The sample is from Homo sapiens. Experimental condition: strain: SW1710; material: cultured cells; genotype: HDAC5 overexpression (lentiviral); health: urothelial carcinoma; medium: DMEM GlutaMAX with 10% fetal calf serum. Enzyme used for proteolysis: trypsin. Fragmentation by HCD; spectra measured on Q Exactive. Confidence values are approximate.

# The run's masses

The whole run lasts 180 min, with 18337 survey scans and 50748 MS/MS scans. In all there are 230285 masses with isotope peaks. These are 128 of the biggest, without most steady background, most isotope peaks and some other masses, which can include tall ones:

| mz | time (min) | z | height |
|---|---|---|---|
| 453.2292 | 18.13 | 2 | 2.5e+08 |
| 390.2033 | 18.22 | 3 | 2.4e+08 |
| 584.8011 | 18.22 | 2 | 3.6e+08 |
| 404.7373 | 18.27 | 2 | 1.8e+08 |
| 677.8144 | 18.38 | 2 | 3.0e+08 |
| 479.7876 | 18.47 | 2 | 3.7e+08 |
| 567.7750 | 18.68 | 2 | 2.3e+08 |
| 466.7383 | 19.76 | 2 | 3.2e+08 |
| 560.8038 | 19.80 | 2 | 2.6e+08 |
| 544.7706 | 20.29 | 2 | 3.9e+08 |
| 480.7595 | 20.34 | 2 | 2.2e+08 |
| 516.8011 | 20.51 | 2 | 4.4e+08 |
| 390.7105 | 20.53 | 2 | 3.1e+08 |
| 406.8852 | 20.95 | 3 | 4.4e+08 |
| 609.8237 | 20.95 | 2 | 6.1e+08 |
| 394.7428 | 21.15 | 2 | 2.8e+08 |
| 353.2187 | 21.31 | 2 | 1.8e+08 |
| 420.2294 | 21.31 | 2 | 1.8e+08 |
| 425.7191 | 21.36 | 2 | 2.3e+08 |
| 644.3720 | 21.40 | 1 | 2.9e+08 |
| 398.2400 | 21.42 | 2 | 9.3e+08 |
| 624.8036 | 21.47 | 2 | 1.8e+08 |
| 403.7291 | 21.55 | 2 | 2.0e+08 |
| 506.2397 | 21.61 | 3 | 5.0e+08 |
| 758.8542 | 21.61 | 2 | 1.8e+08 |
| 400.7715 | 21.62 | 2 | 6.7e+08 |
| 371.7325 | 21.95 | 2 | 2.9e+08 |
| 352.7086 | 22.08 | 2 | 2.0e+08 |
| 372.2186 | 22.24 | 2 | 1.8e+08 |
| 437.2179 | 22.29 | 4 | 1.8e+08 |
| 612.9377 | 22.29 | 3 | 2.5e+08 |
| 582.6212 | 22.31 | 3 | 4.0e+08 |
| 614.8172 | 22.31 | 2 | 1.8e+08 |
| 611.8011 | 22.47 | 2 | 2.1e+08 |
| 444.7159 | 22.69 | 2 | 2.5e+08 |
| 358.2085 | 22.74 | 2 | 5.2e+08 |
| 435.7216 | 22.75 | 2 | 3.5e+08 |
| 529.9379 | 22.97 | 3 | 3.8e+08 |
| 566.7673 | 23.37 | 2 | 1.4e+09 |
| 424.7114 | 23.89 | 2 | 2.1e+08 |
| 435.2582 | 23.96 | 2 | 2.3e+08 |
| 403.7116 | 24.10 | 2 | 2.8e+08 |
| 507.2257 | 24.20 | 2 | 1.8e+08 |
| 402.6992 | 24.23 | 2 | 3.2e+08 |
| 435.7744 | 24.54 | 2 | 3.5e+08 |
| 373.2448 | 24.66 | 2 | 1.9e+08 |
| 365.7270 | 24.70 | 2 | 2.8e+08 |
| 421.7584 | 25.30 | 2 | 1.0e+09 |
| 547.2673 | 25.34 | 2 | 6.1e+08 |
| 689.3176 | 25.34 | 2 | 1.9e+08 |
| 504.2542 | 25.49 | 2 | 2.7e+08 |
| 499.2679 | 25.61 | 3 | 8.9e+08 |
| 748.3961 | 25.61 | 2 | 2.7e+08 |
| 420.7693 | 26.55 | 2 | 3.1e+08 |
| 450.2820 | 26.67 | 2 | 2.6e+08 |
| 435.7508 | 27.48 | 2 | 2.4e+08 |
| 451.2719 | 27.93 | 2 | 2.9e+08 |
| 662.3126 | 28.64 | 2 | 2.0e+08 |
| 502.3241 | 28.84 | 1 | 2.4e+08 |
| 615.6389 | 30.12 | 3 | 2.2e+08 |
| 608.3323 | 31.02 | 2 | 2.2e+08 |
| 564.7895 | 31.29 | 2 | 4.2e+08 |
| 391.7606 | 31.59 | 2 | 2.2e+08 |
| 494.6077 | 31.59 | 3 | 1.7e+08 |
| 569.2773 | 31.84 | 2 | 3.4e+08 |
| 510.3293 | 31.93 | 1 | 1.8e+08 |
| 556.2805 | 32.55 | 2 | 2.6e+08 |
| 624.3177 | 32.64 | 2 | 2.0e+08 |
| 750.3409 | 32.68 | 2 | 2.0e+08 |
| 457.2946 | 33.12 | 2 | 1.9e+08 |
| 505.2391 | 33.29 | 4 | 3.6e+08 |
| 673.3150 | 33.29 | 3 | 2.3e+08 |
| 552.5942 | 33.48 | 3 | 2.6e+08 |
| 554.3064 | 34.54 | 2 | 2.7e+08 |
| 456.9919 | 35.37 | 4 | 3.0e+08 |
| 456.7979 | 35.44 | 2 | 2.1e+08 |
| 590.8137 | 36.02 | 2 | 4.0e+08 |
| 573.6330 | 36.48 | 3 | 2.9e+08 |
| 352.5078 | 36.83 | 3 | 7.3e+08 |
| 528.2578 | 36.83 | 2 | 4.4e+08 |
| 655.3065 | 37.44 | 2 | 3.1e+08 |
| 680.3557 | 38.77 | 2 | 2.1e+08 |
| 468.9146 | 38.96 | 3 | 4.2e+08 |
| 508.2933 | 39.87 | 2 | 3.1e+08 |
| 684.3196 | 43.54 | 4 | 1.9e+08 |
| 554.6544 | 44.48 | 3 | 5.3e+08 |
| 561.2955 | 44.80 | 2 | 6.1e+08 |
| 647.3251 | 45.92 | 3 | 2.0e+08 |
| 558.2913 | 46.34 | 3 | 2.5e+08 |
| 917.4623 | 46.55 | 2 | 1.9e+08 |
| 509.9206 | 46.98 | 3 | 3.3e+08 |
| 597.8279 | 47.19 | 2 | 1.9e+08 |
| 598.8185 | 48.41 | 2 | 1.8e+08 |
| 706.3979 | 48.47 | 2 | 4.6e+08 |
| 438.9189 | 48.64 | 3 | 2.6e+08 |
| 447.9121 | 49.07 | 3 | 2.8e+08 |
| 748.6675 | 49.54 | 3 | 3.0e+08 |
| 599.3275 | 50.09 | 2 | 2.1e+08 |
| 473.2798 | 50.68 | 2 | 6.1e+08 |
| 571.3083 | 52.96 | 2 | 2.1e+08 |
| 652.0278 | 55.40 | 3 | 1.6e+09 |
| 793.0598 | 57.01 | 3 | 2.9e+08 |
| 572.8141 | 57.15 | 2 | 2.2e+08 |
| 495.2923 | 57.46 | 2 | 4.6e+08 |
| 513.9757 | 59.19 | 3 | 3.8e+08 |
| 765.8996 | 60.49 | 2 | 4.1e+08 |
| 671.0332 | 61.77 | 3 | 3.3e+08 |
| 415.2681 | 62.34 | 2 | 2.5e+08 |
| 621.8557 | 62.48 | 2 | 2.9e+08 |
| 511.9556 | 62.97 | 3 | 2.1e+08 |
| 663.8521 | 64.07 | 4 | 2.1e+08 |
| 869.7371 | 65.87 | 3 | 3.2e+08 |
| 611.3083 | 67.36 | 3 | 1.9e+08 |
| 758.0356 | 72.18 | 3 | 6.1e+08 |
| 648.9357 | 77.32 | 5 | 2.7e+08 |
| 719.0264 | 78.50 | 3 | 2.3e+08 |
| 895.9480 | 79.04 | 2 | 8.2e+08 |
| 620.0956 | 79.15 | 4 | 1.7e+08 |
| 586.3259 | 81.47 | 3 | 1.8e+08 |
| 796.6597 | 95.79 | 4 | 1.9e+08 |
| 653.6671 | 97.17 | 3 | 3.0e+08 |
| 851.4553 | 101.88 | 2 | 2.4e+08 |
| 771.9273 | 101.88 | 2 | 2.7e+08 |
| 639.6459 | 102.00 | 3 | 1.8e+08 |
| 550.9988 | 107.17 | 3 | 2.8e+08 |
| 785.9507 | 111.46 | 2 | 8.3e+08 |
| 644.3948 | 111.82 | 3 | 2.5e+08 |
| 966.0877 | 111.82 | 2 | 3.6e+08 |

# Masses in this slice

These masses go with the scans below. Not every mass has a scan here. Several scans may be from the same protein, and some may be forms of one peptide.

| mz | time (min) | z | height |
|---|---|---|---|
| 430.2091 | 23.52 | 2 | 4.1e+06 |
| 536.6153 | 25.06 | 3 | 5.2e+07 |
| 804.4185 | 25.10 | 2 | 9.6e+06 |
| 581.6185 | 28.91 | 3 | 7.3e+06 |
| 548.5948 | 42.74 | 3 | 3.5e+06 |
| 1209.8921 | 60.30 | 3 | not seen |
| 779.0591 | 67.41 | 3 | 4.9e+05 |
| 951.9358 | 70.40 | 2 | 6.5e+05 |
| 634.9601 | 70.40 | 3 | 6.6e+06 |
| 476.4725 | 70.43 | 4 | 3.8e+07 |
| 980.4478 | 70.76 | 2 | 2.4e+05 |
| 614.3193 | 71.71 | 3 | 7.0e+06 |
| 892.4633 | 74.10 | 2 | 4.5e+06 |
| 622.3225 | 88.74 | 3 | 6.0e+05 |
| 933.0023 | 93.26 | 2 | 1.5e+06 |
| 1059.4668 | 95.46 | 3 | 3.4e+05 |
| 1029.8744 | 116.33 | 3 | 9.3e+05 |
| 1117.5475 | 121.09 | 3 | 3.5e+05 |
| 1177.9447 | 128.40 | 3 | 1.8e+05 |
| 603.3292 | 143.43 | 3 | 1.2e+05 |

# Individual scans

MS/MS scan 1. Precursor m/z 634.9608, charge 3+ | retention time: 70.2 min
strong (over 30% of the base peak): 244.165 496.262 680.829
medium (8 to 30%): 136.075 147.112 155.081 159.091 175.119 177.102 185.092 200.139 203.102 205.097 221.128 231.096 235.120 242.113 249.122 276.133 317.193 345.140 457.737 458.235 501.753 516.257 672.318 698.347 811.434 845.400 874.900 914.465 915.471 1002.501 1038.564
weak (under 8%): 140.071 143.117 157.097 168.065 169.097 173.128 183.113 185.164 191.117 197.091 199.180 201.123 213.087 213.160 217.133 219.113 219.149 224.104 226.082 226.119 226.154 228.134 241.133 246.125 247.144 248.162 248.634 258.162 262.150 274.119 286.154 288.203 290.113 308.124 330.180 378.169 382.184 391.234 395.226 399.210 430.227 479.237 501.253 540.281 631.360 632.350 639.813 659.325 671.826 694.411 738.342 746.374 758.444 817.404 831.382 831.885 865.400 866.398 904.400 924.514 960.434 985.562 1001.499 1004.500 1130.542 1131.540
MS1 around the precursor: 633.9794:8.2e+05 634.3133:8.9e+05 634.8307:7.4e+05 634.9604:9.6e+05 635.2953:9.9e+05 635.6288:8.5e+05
Ranking:
  GPSWDPFRDWYPHSR (confidence 99%)
Peaks accounted for:
| m/z | ion |
|---|---|
| 680.83 | y10++ |
| 496.26 | y4 |
| 155.08 | b2 |
| 175.12 | y1 |
| 874.90 | y13++ |
| 136.08 | imm Y |
| 159.09 | imm W |
| 672.32 | y10-NH3++ |
| 845.40 | y6 |
| 242.11 | b3 |
| 516.26 | internal-DPFR |
| 738.34 | y11++ |
| 262.15 | y2 |
| 659.33 | y5 |
| 248.63 | y4++ |
| 866.40 | internal-PFRDWY M+1 |
| 865.40 | internal-PFRDWY |
| 399.21 | y3 |
| 224.10 | b3-H2O |
| 671.83 | y10-H2O++ |
| 479.24 | y4-NH3 |
| 960.43 | y7 |
| 382.18 | y3-NH3 |
| 831.38 | y12++ |
Probably mixed in: TENLLGSYFPK (2+), giving y1 147.11, b2 231.10, y2 244.17, b3 345.14, y3 391.23, y6 698.35, y7 811.43, y8 924.51, y9 1038.56

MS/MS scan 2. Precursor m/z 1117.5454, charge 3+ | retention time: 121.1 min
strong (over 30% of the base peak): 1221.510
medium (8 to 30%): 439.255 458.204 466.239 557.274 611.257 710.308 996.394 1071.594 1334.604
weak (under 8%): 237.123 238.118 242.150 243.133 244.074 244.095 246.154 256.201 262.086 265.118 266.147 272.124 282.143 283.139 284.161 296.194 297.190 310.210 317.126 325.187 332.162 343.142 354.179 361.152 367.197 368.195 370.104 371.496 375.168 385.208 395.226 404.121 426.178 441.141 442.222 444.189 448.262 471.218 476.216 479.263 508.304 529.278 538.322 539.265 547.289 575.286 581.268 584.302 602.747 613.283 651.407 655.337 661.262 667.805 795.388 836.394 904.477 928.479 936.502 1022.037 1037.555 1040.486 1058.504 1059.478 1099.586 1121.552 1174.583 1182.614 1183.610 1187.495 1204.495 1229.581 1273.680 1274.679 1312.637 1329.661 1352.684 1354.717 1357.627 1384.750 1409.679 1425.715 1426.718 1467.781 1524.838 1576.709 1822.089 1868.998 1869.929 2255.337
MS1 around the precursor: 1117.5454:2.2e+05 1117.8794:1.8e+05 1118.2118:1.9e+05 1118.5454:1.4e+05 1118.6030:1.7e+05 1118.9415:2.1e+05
Ranking:
  TIC[+57.0215]TVPLIDVINGNTYEIIPQGGGDEDGYAR (confidence 90%)
Peaks accounted for:
| m/z | ion |
|---|---|
| 1221.51 | y12 |
| 466.24 | y4 |
| 996.39 | y10 |
| 611.26 | y12++ |
| 557.27 | b5-H2O |
| 1334.60 | y13 |
| 458.20 | b4-H2O |
| 710.31 | y6 |
| 439.26 | internal-PLID |
| 375.17 | b3 |
| 538.32 | internal-PLIDV |
| 1204.50 | y12-NH3 |
| 343.14 | internal-C[+57.0215]TV-H2O |
| 244.07 | internal-C[+57.0215]T-H2O |
| 581.27 | y5 |
| 602.75 | y12-NH3++ |
| 651.41 | internal-PLIDVI |
| 243.13 | internal-EI |
| 1576.71 | y15 |
| 476.22 | b4 |
| 283.14 | internal-PQG |
| 246.15 | y2 |
| 361.15 | internal-C[+57.0215]TV |
| 667.81 | y13++ |
| 575.29 | b5 |
| 265.12 | internal-TY |
| 310.21 | internal-VPL |
| 547.29 | a5 |
| 262.09 | internal-C[+57.0215]T |
| 237.12 | internal-TY-CO |

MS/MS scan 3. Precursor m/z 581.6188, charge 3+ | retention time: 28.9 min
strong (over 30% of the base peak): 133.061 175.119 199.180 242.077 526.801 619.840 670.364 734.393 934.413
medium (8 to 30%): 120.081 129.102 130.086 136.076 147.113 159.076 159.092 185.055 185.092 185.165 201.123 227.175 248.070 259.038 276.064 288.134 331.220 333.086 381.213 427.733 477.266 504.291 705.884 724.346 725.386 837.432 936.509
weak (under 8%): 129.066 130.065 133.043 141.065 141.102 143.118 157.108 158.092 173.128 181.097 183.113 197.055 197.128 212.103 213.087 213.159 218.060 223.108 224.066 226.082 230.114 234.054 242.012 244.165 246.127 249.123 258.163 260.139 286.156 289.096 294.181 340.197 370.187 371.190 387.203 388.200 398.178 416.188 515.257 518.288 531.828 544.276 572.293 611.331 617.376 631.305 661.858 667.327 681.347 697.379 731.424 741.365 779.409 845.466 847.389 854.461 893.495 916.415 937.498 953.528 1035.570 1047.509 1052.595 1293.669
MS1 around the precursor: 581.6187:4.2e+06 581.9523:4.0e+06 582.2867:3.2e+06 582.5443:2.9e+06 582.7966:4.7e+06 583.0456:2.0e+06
Ranking:
  DC[+57.0215]GATWVVLGHSERR (confidence 99%)
Peaks accounted for:
| m/z | ion |
|---|---|
| 734.39 | y13++ |
| 175.12 | y1 |
| 670.36 | y11++ |
| 619.84 | y10++ |
| 526.80 | y9++ |
| 159.09 | imm W |
| 276.06 | b2 |
| 333.09 | b3 |
| 477.27 | y8++ |
| 705.88 | y12++ |
| 331.22 | y2 |
| 248.07 | a2 |
| 288.13 | internal-TW |
| 724.35 | y6-NH3 |
| 725.39 | y13-H2O++ |
| 837.43 | y7-NH3 |
| 936.51 | y8-NH3 |
| 185.17 | internal-VL-CO |
| 427.73 | y7++ |
| 212.10 | internal-GAT-H2O |
| 260.14 | internal-TW-CO |
| 133.04 | imm C(cam) |
| 387.20 | internal-TWV |
| 286.16 | internal-WV |
| 1035.57 | y9-NH3 |
| 371.19 | y6++ |
| 854.46 | y7 |
| 230.11 | internal-GAT |
| 953.53 | y8 |
| 518.29 | y9-NH3++ |
| 129.07 | internal-GA |
| 611.33 | y10-NH3++ |
| 218.06 | internal-C[+57.0215]G |
| 289.10 | internal-C[+57.0215]GA |
| 213.16 | internal-VL |
| 157.11 | y1-H2O |
| 667.33 | y5-NH3 |
| 1052.60 | y9 |
| 158.09 | y1-NH3 |

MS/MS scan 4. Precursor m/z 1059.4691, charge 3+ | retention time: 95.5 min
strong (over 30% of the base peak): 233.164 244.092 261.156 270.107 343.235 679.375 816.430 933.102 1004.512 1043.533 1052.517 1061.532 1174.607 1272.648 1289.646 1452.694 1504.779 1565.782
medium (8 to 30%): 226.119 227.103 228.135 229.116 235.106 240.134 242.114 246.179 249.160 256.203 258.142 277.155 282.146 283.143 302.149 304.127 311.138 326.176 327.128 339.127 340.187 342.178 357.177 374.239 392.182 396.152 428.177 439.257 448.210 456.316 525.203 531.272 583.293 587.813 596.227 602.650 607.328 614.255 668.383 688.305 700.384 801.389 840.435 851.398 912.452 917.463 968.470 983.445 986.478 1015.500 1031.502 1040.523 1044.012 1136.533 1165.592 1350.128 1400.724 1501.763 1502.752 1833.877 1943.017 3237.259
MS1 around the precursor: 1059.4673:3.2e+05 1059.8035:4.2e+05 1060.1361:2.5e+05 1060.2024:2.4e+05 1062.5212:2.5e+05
Ranking:
  ASGPDGEC[+57.0215]DSNGPGFYLYDLGSTHGTFLNK (confidence 90%)
Peaks accounted for:
| m/z | ion |
|---|---|
| 1289.65 | y12 |
| 261.16 | y2 |
| 1061.53 | y10 |
| 1452.69 | y13 |
| 1174.61 | y11 |
| 270.11 | internal-GPD |
| 679.38 | y6 |
| 1565.78 | y14 |
| 816.43 | y7 |
| 1004.51 | y9 |
| 1043.53 | y10-H2O |
| 531.27 | y10++ |
| 340.19 | y6++ |
| 1015.50 | y18++ |
| 327.13 | internal-GPDG |
| 374.24 | y3 |
| 1044.01 | y19++ |
| 258.14 | internal-LGS |
| 587.81 | y11++ |
| 302.15 | internal-PGF |
| 596.23 | b7-H2O |
| 240.13 | internal-LGS-H2O |
| 428.18 | b5 |
| 392.18 | internal-LYD |
| 242.11 | internal-SGP |

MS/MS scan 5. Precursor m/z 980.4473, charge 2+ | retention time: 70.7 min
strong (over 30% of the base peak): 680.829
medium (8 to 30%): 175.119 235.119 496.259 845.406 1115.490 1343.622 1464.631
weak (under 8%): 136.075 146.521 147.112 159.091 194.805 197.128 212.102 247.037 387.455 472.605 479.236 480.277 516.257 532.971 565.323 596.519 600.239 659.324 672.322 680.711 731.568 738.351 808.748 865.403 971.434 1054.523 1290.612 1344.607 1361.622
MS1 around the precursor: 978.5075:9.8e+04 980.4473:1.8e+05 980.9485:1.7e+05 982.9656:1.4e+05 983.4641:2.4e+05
Compared with scan 1, this peptide measures about 57.02 Da heavier. Shared peaks include scan 1's y1, y4, y5, y6 and y10++. Shifted by that mass: scan 1's b2 to 212.10.
Ranking:
  [+57.0215]-GPSWDPFRDWYPHSR (confidence 70%)
  anything else (confidence 30%)
Peaks accounted for:
| m/z | ion |
|---|---|
| 680.83 | y10++ |
| 175.12 | y1 |
| 845.41 | y6 |
| 1115.49 | b9 |
| 496.26 | y4 |
| 1343.62 | y10-NH3 |
| 1464.63 | b11 |
| 235.12 | internal-PH |
| 672.32 | y10-NH3++ |
| 479.24 | y4-NH3 |
| 516.26 | internal-DPFR |
| 600.24 | b5 |
| 212.10 | b2 |
| 865.40 | internal-PFRDWY |
| 971.43 | p-H2O++ |
| 159.09 | imm W |
| 136.08 | imm Y |
| 659.32 | y5 |

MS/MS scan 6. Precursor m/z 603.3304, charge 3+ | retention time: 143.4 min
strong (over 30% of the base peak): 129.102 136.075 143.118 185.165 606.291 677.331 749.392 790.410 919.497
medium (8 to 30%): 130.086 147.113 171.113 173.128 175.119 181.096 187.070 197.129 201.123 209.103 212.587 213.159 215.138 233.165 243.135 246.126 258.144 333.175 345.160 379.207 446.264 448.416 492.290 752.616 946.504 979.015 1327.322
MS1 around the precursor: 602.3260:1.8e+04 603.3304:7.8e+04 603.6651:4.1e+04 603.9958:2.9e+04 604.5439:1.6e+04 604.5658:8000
Ranking:
  VAHALAEGLGVIAC[+57.0215]IGEK (confidence 99%)
Peaks accounted for:
| m/z | ion |
|---|---|
| 129.10 | y1-H2O |
| 677.33 | y6 |
| 790.41 | y7 |
| 749.39 | b8 |
| 919.50 | b10 |
| 143.12 | a2 |
| 606.29 | y5 |
| 185.17 | internal-VI-CO |
| 333.18 | y3 |
| 379.21 | b4 |
| 171.11 | b2 |
| 187.07 | internal-EG |
| 130.09 | y1-NH3 |
| 492.29 | b5 |
| 946.50 | y9 |
| 209.10 | internal-AH |
| 147.11 | y1 |
| 446.26 | y4 |
| 258.14 | y2-H2O |
| 345.16 | internal-IAC[+57.0215] |
| 213.16 | internal-VI |

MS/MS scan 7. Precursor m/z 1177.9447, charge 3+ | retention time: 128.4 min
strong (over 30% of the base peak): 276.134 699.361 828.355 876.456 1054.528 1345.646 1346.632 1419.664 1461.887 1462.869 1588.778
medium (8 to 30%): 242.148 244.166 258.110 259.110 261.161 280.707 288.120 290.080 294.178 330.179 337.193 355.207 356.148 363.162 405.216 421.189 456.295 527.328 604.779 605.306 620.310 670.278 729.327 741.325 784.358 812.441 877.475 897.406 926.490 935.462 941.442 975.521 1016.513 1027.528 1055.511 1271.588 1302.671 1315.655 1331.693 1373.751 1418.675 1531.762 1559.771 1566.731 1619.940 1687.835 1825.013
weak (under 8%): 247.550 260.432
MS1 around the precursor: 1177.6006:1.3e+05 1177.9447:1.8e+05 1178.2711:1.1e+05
Ranking:
  IFC[+57.0215]LDGVKGDLLIDIGSGPTIYQLLSAC[+57.0215]ESFK isolated at M+2 (confidence 90%)
Peaks accounted for:
| m/z | ion |
|---|---|
| 1345.65 | y11 |
| 828.36 | y7 |
| 1054.53 | y9 |
| 941.44 | y8 |
| 741.33 | y6 |
| 1027.53 | b20-H2O++ |
| 1331.69 | b12 |
| 670.28 | y5 |
| 1559.77 | y13 |
| 261.16 | b2 |
| 421.19 | b3 |
| 294.18 | y2 |
| 405.22 | internal-IYQ |

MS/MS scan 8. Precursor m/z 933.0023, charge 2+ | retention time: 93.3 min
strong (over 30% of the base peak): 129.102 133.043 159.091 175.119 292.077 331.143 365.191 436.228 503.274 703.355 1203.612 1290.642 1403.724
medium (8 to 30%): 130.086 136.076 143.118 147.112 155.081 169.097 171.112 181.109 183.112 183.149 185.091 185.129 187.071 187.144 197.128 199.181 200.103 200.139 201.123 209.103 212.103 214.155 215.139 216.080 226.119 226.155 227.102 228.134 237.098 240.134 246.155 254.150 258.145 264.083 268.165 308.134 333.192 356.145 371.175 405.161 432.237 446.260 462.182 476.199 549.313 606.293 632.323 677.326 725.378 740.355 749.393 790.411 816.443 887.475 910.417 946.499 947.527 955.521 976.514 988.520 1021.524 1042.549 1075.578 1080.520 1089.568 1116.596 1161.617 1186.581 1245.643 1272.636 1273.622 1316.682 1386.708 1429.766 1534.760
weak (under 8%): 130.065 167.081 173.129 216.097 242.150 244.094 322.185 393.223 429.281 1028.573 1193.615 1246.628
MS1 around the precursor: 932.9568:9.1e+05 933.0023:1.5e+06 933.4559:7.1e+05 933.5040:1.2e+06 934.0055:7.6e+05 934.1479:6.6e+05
Ranking:
  [+57.0215]-VAHALAEGLGVIAC[+57.0215]IGEK (confidence 45%)
  VAH[+57.0215]ALAEGLGVIAC[+57.0215]IGEK (confidence 25%)
  anything else (confidence 30%)
Peaks accounted for, taking the likeliest candidate:
| m/z | ion |
|---|---|
| 331.14 | internal-C[+57.0215]IG |
| 129.10 | a1 |
| 133.04 | imm C(cam) |
| 365.19 | b3 |
| 436.23 | b4 |
| 147.11 | y1 |
| 200.14 | a2 |
| 677.33 | y6 |
| 549.31 | b5 |
| 228.13 | b2 |
| 130.09 | y1-NH3 |
| 606.29 | y5 |
| 790.41 | y7 |
| 1316.68 | y13 |
| 946.50 | y9 |
| 1116.60 | y11 |
| 1429.77 | y14 |
| 1042.55 | y10-NH3 |
| 749.39 | b7 |
| 446.26 | y4 |
| 1245.64 | y12 |
| 258.15 | y2-H2O |
| 976.51 | b10 |
| 1075.58 | b11 |
| 393.22 | internal-AHAL |
| 322.19 | internal-HAL |

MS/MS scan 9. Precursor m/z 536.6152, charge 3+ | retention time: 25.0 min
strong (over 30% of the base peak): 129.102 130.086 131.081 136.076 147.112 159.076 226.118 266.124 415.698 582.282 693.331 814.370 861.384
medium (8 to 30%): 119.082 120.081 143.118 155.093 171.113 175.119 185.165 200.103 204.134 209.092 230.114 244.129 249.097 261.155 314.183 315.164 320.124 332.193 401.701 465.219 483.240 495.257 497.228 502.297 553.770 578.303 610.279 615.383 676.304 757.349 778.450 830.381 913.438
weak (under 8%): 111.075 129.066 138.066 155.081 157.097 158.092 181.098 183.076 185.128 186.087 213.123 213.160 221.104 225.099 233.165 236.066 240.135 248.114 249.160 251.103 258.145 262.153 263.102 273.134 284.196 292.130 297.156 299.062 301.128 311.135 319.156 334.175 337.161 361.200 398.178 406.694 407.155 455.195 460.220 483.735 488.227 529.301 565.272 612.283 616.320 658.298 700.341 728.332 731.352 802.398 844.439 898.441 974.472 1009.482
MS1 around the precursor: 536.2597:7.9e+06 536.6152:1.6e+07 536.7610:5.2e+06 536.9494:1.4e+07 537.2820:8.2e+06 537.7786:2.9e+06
Ranking:
  HQAQIDHYLGLANK (confidence 99%)
Peaks accounted for:
| m/z | ion |
|---|---|
| 129.10 | y1-H2O |
| 415.70 | b7++ |
| 136.08 | imm Y |
| 131.08 | y2++ |
| 147.11 | y1 |
| 266.12 | b2 |
| 693.33 | b6 |
| 130.09 | y1-NH3 |
| 582.28 | b10++ |
| 332.19 | y3 |
| 497.23 | b8++ |
| 261.16 | y2 |
| 249.10 | b2-NH3 |
| 676.30 | b6-NH3 |
| 502.30 | y5 |
| 315.16 | y3-NH3 |
| 244.13 | y2-NH3 |
| 465.22 | b4 |
| 143.12 | internal-LG-CO |
| 830.38 | b7 |
| 615.38 | y6 |
| 171.11 | internal-LG |
| 778.45 | y7 |
| 553.77 | b9++ |
| 200.10 | internal-QA |
| 578.30 | b5 |
| 314.18 | y3-H2O |
| 337.16 | b3 |
| 186.09 | internal-AN |
| 248.11 | b2-H2O |
| 406.69 | b7-H2O++ |
| 488.23 | b8-H2O++ |
| 334.18 | internal-YLG |
| 284.20 | internal-LGL |
| 185.13 | internal-LA |
| 158.09 | internal-AN-CO |
| 273.13 | internal-HY-CO |
| 301.13 | internal-HY |
| 802.40 | a7 |

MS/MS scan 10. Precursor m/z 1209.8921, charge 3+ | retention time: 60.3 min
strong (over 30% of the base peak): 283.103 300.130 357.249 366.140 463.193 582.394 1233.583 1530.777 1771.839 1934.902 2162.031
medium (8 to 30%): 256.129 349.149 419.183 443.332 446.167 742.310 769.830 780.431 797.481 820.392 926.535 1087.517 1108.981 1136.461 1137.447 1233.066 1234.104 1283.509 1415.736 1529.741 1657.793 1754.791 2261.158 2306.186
Ranking:
  NGQYVAC[+57.0215]GSNC[+57.0215]GVVNIYNQDSC[+57.0215]LQETNPKPIK (confidence 90%)
Peaks accounted for:
| m/z | ion |
|---|---|
| 300.13 | b3 |
| 1934.90 | y16 |
| 357.25 | y3 |
| 463.19 | b4 |
| 283.10 | b3-NH3 |
| 582.39 | y5 |
| 1771.84 | y15 |
| 2162.03 | y18 |
| 797.48 | y7 |
| 2261.16 | y19 |
| 1657.79 | y14 |
| 1529.74 | y13 |
| 820.39 | y14-H2O++ |
| 926.54 | y8 |
| 1754.79 | y15-NH3 |
| 446.17 | b4-NH3 |
| 349.15 | internal-GQY |

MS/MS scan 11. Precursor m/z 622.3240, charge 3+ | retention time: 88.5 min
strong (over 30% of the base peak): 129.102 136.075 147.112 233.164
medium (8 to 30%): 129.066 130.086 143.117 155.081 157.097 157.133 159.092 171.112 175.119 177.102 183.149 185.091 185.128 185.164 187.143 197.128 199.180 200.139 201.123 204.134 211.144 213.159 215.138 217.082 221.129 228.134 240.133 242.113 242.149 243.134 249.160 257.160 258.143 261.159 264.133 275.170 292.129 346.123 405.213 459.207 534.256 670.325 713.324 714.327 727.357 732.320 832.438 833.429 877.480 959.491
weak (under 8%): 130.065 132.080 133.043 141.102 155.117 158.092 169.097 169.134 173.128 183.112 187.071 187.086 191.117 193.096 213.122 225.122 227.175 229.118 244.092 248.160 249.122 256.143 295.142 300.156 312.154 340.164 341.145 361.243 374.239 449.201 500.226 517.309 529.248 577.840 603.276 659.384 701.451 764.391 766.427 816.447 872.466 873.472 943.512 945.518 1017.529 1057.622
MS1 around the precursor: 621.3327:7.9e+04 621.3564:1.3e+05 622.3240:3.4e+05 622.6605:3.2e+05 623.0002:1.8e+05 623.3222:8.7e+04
Ranking:
  [+57.0215]-AYLESEVAISEELVQK (confidence 90%)
Peaks accounted for:
| m/z | ion |
|---|---|
| 136.08 | imm Y |
| 129.10 | y1-H2O |
| 147.11 | y1 |
| 292.13 | b2 |
| 264.13 | a2 |
| 130.09 | y1-NH3 |
| 534.26 | b4 |
| 258.14 | y2-NH3 |
| 405.21 | b3 |
| 459.21 | internal-LESE |
| 832.44 | y7 |
| 346.12 | internal-ESE |
| 732.32 | b6-H2O |
| 257.16 | y2-H2O |
| 129.07 | b1 |
| 275.17 | y2 |
| 945.52 | y8 |
| 374.24 | y3 |
| 300.16 | internal-EVA |
| 603.28 | b5-H2O |

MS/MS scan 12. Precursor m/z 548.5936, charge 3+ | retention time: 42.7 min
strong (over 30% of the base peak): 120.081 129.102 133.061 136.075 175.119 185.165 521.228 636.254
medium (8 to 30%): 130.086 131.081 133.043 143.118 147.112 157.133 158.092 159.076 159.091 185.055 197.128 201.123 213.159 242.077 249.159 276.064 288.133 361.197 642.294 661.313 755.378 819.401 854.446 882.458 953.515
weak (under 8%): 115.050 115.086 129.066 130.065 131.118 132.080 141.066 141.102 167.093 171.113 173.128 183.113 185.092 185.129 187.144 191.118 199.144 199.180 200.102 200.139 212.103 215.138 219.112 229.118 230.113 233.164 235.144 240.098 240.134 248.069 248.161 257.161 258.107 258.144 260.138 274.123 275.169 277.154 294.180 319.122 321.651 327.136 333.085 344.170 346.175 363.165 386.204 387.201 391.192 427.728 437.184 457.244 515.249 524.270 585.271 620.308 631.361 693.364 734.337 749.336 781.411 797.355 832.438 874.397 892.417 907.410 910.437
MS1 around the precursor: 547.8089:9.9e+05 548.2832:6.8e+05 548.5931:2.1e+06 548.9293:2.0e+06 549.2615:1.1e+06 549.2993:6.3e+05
Relative to scan 3, this peptide measures about 99.08 Da lighter. Recurring here: scan 3's b2, b3 and y1. Moved by the same mass, divided by the ion's charge: that scan's y6++ to 321.65 (y5++ here), y7 to 755.38 (y6 here), y8 to 854.45 (y7 here), y8++ to 427.73 (y7++ here), y9 to 953.52 (y8 here).
Ranking:
  DC[+57.0215]GATWVVLGH[+57.0215]SER (confidence 75%)
  anything else (confidence 25%)
Peaks accounted for:
| m/z | ion |
|---|---|
| 175.12 | y1 |
| 159.09 | imm W |
| 854.45 | y7 |
| 642.29 | y5 |
| 755.38 | y6 |
| 953.52 | y8 |
| 276.06 | b2 |
| 133.04 | imm C(cam) |
| 158.09 | y1-NH3 |
| 248.07 | a2 |
| 321.65 | y5++ |
| 427.73 | y7++ |
| 585.27 | y4 |
| 391.19 | y3 |
| 333.09 | b3 |

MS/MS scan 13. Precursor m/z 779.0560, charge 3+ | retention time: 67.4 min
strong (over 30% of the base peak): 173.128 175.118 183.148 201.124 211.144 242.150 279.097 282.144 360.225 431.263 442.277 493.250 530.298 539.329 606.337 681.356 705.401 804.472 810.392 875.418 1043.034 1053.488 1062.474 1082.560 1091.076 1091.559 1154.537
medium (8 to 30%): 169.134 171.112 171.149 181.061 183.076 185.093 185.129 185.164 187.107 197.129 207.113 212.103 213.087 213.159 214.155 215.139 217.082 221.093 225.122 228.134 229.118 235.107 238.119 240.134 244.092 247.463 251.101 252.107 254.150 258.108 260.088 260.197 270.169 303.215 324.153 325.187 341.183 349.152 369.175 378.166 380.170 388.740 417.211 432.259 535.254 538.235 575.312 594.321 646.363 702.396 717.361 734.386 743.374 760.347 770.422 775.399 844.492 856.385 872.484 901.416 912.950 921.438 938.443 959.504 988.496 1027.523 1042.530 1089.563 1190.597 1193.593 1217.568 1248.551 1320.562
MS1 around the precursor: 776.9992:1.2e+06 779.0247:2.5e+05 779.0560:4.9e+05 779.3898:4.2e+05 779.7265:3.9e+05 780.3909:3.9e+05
Ranking:
  GAH[+57.0215]GIIVVYDVTDQESYANVK (confidence 35%)
  [+57.0215]-GAHGIIVVYDVTDQESYANVK (confidence 25%)
  anything else (confidence 40%)
Peaks accounted for, taking the likeliest candidate:
| m/z | ion |
|---|---|
| 705.40 | b7 |
| 804.47 | b8 |
| 606.34 | b6 |
| 1082.56 | b10 |
| 681.36 | y6 |
| 1154.54 | y10 |
| 493.25 | b5 |
| 810.39 | y7 |
| 1053.49 | y9 |
| 360.23 | y3 |
| 431.26 | y4 |
| 380.17 | b4 |
| 594.32 | y5 |
| 378.17 | internal-VYD |
| 938.44 | y8 |
| 349.15 | internal-YAN |
| 921.44 | y8-NH3 |
| 912.95 | y16-H2O++ |
| 341.18 | y6++ |

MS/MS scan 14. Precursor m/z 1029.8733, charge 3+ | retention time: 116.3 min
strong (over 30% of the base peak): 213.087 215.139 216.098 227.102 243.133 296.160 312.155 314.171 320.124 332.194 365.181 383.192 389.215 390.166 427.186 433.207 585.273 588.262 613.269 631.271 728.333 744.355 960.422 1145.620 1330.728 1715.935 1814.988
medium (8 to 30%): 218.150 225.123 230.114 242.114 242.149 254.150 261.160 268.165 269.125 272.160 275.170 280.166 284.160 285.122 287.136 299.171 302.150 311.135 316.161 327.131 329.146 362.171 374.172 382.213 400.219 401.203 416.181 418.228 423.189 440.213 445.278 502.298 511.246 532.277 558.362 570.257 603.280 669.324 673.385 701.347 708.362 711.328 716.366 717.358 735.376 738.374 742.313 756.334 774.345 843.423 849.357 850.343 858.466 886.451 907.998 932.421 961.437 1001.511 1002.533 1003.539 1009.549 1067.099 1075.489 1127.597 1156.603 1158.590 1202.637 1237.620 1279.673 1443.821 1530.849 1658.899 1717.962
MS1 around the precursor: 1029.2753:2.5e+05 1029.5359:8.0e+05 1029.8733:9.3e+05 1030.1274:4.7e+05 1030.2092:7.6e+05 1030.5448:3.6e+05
Ranking: unknown

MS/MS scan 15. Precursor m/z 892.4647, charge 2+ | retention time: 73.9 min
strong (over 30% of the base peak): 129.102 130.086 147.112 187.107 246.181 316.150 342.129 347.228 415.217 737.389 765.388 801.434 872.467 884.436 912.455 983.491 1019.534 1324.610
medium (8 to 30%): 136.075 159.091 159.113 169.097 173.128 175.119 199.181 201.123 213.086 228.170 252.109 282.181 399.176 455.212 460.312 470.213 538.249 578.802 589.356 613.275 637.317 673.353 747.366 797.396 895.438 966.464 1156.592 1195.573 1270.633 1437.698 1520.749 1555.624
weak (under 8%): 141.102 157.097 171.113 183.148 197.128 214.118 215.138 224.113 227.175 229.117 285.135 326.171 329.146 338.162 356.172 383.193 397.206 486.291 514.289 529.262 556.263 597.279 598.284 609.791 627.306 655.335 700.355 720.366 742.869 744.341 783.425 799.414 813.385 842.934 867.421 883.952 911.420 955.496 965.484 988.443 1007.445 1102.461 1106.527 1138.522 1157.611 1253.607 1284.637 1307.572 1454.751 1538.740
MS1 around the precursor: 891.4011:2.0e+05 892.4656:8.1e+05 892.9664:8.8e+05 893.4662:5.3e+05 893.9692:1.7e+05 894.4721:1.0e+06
Ranking:
  VSLDVNHFAPDELTVK (confidence 99%)
Peaks accounted for:
| m/z | ion |
|---|---|
| 983.49 | b9 |
| 147.11 | y1 |
| 801.43 | y7 |
| 129.10 | y1-H2O |
| 246.18 | y2 |
| 415.22 | b4 |
| 872.47 | y8 |
| 347.23 | y3 |
| 1019.53 | y9 |
| 912.46 | b8 |
| 342.13 | internal-PDE |
| 187.11 | b2 |
| 130.09 | y1-NH3 |
| 316.15 | internal-SLD |
| 765.39 | b7 |
| 1324.61 | b12 |
| 737.39 | a7 |
| 173.13 | internal-SL-CO |
| 1156.59 | y10 |
| 213.09 | internal-PD |
| 460.31 | y4 |
| 589.36 | y5 |
| 1520.75 | b14-H2O |
| 201.12 | internal-SL |
| 1270.63 | y11 |
| 455.21 | internal-PDEL |
| 252.11 | internal-NH |
| 159.11 | a2 |
| 282.18 | b3-H2O |
| 1195.57 | b11 |
| 578.80 | y10++ |
| 895.44 | b8-NH3 |
| 399.18 | internal-NHF |
| 966.46 | b9-NH3 |
| 169.10 | b2-H2O |
| 470.21 | internal-NHFA |
| 1437.70 | b13 |
| 228.17 | y2-H2O |
| 397.21 | b4-H2O |
| 197.13 | internal-LT-H2O |
| 1253.61 | y11-NH3 |
| 215.14 | internal-LT |
| 224.11 | internal-NH-CO |
| 598.28 | b11++ |
| 514.29 | b5 |
| 627.31 | y11-NH3++ |
| 486.29 | a5 |
| 955.50 | a9 |
| 742.87 | y13++ |
| 556.26 | internal-PDELT |
| 285.14 | internal-HF |
| 229.12 | internal-LD |
| 883.95 | p-NH3++ |
| 214.12 | internal-VN |
| 329.15 | internal-DVN |
| 1538.74 | b14 |
| 783.43 | y7-H2O |
| 965.48 | b9-H2O |
| 842.93 | y15++ |
| 799.41 | y14++ |
| 356.17 | internal-HFA |

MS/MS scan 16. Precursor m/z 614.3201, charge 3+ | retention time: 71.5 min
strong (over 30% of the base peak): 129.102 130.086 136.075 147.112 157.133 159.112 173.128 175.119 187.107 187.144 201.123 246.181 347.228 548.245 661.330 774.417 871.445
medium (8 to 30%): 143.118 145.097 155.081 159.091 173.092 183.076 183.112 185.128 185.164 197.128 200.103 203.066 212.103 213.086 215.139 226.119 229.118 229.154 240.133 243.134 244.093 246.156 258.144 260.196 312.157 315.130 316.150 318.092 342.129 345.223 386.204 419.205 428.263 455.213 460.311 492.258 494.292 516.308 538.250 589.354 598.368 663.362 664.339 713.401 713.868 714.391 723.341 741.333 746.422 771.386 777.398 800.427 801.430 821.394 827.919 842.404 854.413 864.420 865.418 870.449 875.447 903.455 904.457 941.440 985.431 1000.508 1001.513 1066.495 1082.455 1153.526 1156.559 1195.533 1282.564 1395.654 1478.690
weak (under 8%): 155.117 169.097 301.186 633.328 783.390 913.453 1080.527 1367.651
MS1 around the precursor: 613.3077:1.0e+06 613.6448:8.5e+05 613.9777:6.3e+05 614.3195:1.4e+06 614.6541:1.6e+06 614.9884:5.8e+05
Relative to scan 15, the neutral mass is about 57.02 Da heavier. Shared peaks include that scan's b2, y1, y2, y3, y4, y5 and y7. Moved by the same mass, divided by the ion's charge: scan 15's y13++ to 771.39, y14++ to 827.92, y15++ to 871.45.
Ranking:
  VSLDVNH[+57.0215]FAPDELTVK (confidence 75%)
  anything else (confidence 25%)
Peaks accounted for:
| m/z | ion |
|---|---|
| 147.11 | y1 |
| 129.10 | y1-H2O |
| 159.11 | a2 |
| 130.09 | y1-NH3 |
| 187.11 | b2 |
| 871.45 | y15++ |
| 347.23 | y3 |
| 246.18 | y2 |
| 801.43 | y7 |
| 771.39 | y13++ |
| 342.13 | internal-PDE |
| 827.92 | y14++ |
| 713.87 | y12++ |
| 664.34 | y11++ |
| 589.35 | y5 |
| 229.15 | y2-NH3 |
| 316.15 | internal-SLD |
| 460.31 | y4 |
| 455.21 | internal-PDEL |
| 169.10 | b2-H2O |

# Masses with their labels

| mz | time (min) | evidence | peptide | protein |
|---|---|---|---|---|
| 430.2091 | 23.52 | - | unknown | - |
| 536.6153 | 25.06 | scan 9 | HQAQIDHYLGLANK | RTN4 |
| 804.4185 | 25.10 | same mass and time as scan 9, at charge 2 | HQAQIDHYLGLANK | RTN4 |
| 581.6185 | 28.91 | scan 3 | DC[+57.0215]GATWVVLGHSERR | TPI1 |
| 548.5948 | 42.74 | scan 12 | DC[+57.0215]GATWVVLGH[+57.0215]SER (uncertain) | TPI1, if the peptide is right |
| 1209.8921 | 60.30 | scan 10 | NGQYVAC[+57.0215]GSNC[+57.0215]GVVNIYNQDSC[+57.0215]LQETNPKPIK | UTP18 |
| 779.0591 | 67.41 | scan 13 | GAH[+57.0215]GIIVVYDVTDQESYANVK (only a guess) | RAB1B, if the peptide is right |
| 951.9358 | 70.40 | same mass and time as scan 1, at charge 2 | GPSWDPFRDWYPHSR | HSPB1 |
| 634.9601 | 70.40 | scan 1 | GPSWDPFRDWYPHSR | HSPB1 |
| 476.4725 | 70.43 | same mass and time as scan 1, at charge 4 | GPSWDPFRDWYPHSR | HSPB1 |
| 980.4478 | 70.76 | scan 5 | [+57.0215]-GPSWDPFRDWYPHSR (uncertain) | HSPB1, if the peptide is right |
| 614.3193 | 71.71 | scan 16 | VSLDVNH[+57.0215]FAPDELTVK (uncertain) | HSPB1, if the peptide is right |
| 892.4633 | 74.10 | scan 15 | VSLDVNHFAPDELTVK | HSPB1 |
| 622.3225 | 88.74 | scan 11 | [+57.0215]-AYLESEVAISEELVQK | RTN4 |
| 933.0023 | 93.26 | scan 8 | [+57.0215]-VAHALAEGLGVIAC[+57.0215]IGEK (only a guess) | TPI1, if the peptide is right |
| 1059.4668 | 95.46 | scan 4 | ASGPDGEC[+57.0215]DSNGPGFYLYDLGSTHGTFLNK | SLC4A1AP |
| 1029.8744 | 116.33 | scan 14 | unknown | - |
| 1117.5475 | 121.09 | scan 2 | TIC[+57.0215]TVPLIDVINGNTYEIIPQGGGDEDGYAR | GALNT7 |
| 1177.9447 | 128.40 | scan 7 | IFC[+57.0215]LDGVKGDLLIDIGSGPTIYQLLSAC[+57.0215]ESFK isolated at M+2 | NNMT |
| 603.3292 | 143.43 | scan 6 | VAHALAEGLGVIAC[+57.0215]IGEK | TPI1 |

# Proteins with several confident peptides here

- Scans 1 and 15: 2 peptides of Heat shock protein beta-1 (HSPB1, P04792). These scans cover residues 13-27 and 97-112 of its 205 residues. Scans 5 and 16 may belong here too.
- Scans 3 and 6: 2 peptides of Triosephosphate isomerase (TPI1, P60174). These scans cover residues 86-100 and 114-131 of its 249 residues. Scans 8 and 12 may belong here too.
- Scans 9 and 11: 2 peptides of Reticulon-4 (RTN4, Q9NQC3). These scans cover residues 1075-1090 and 1158-1171 of its 1192 residues.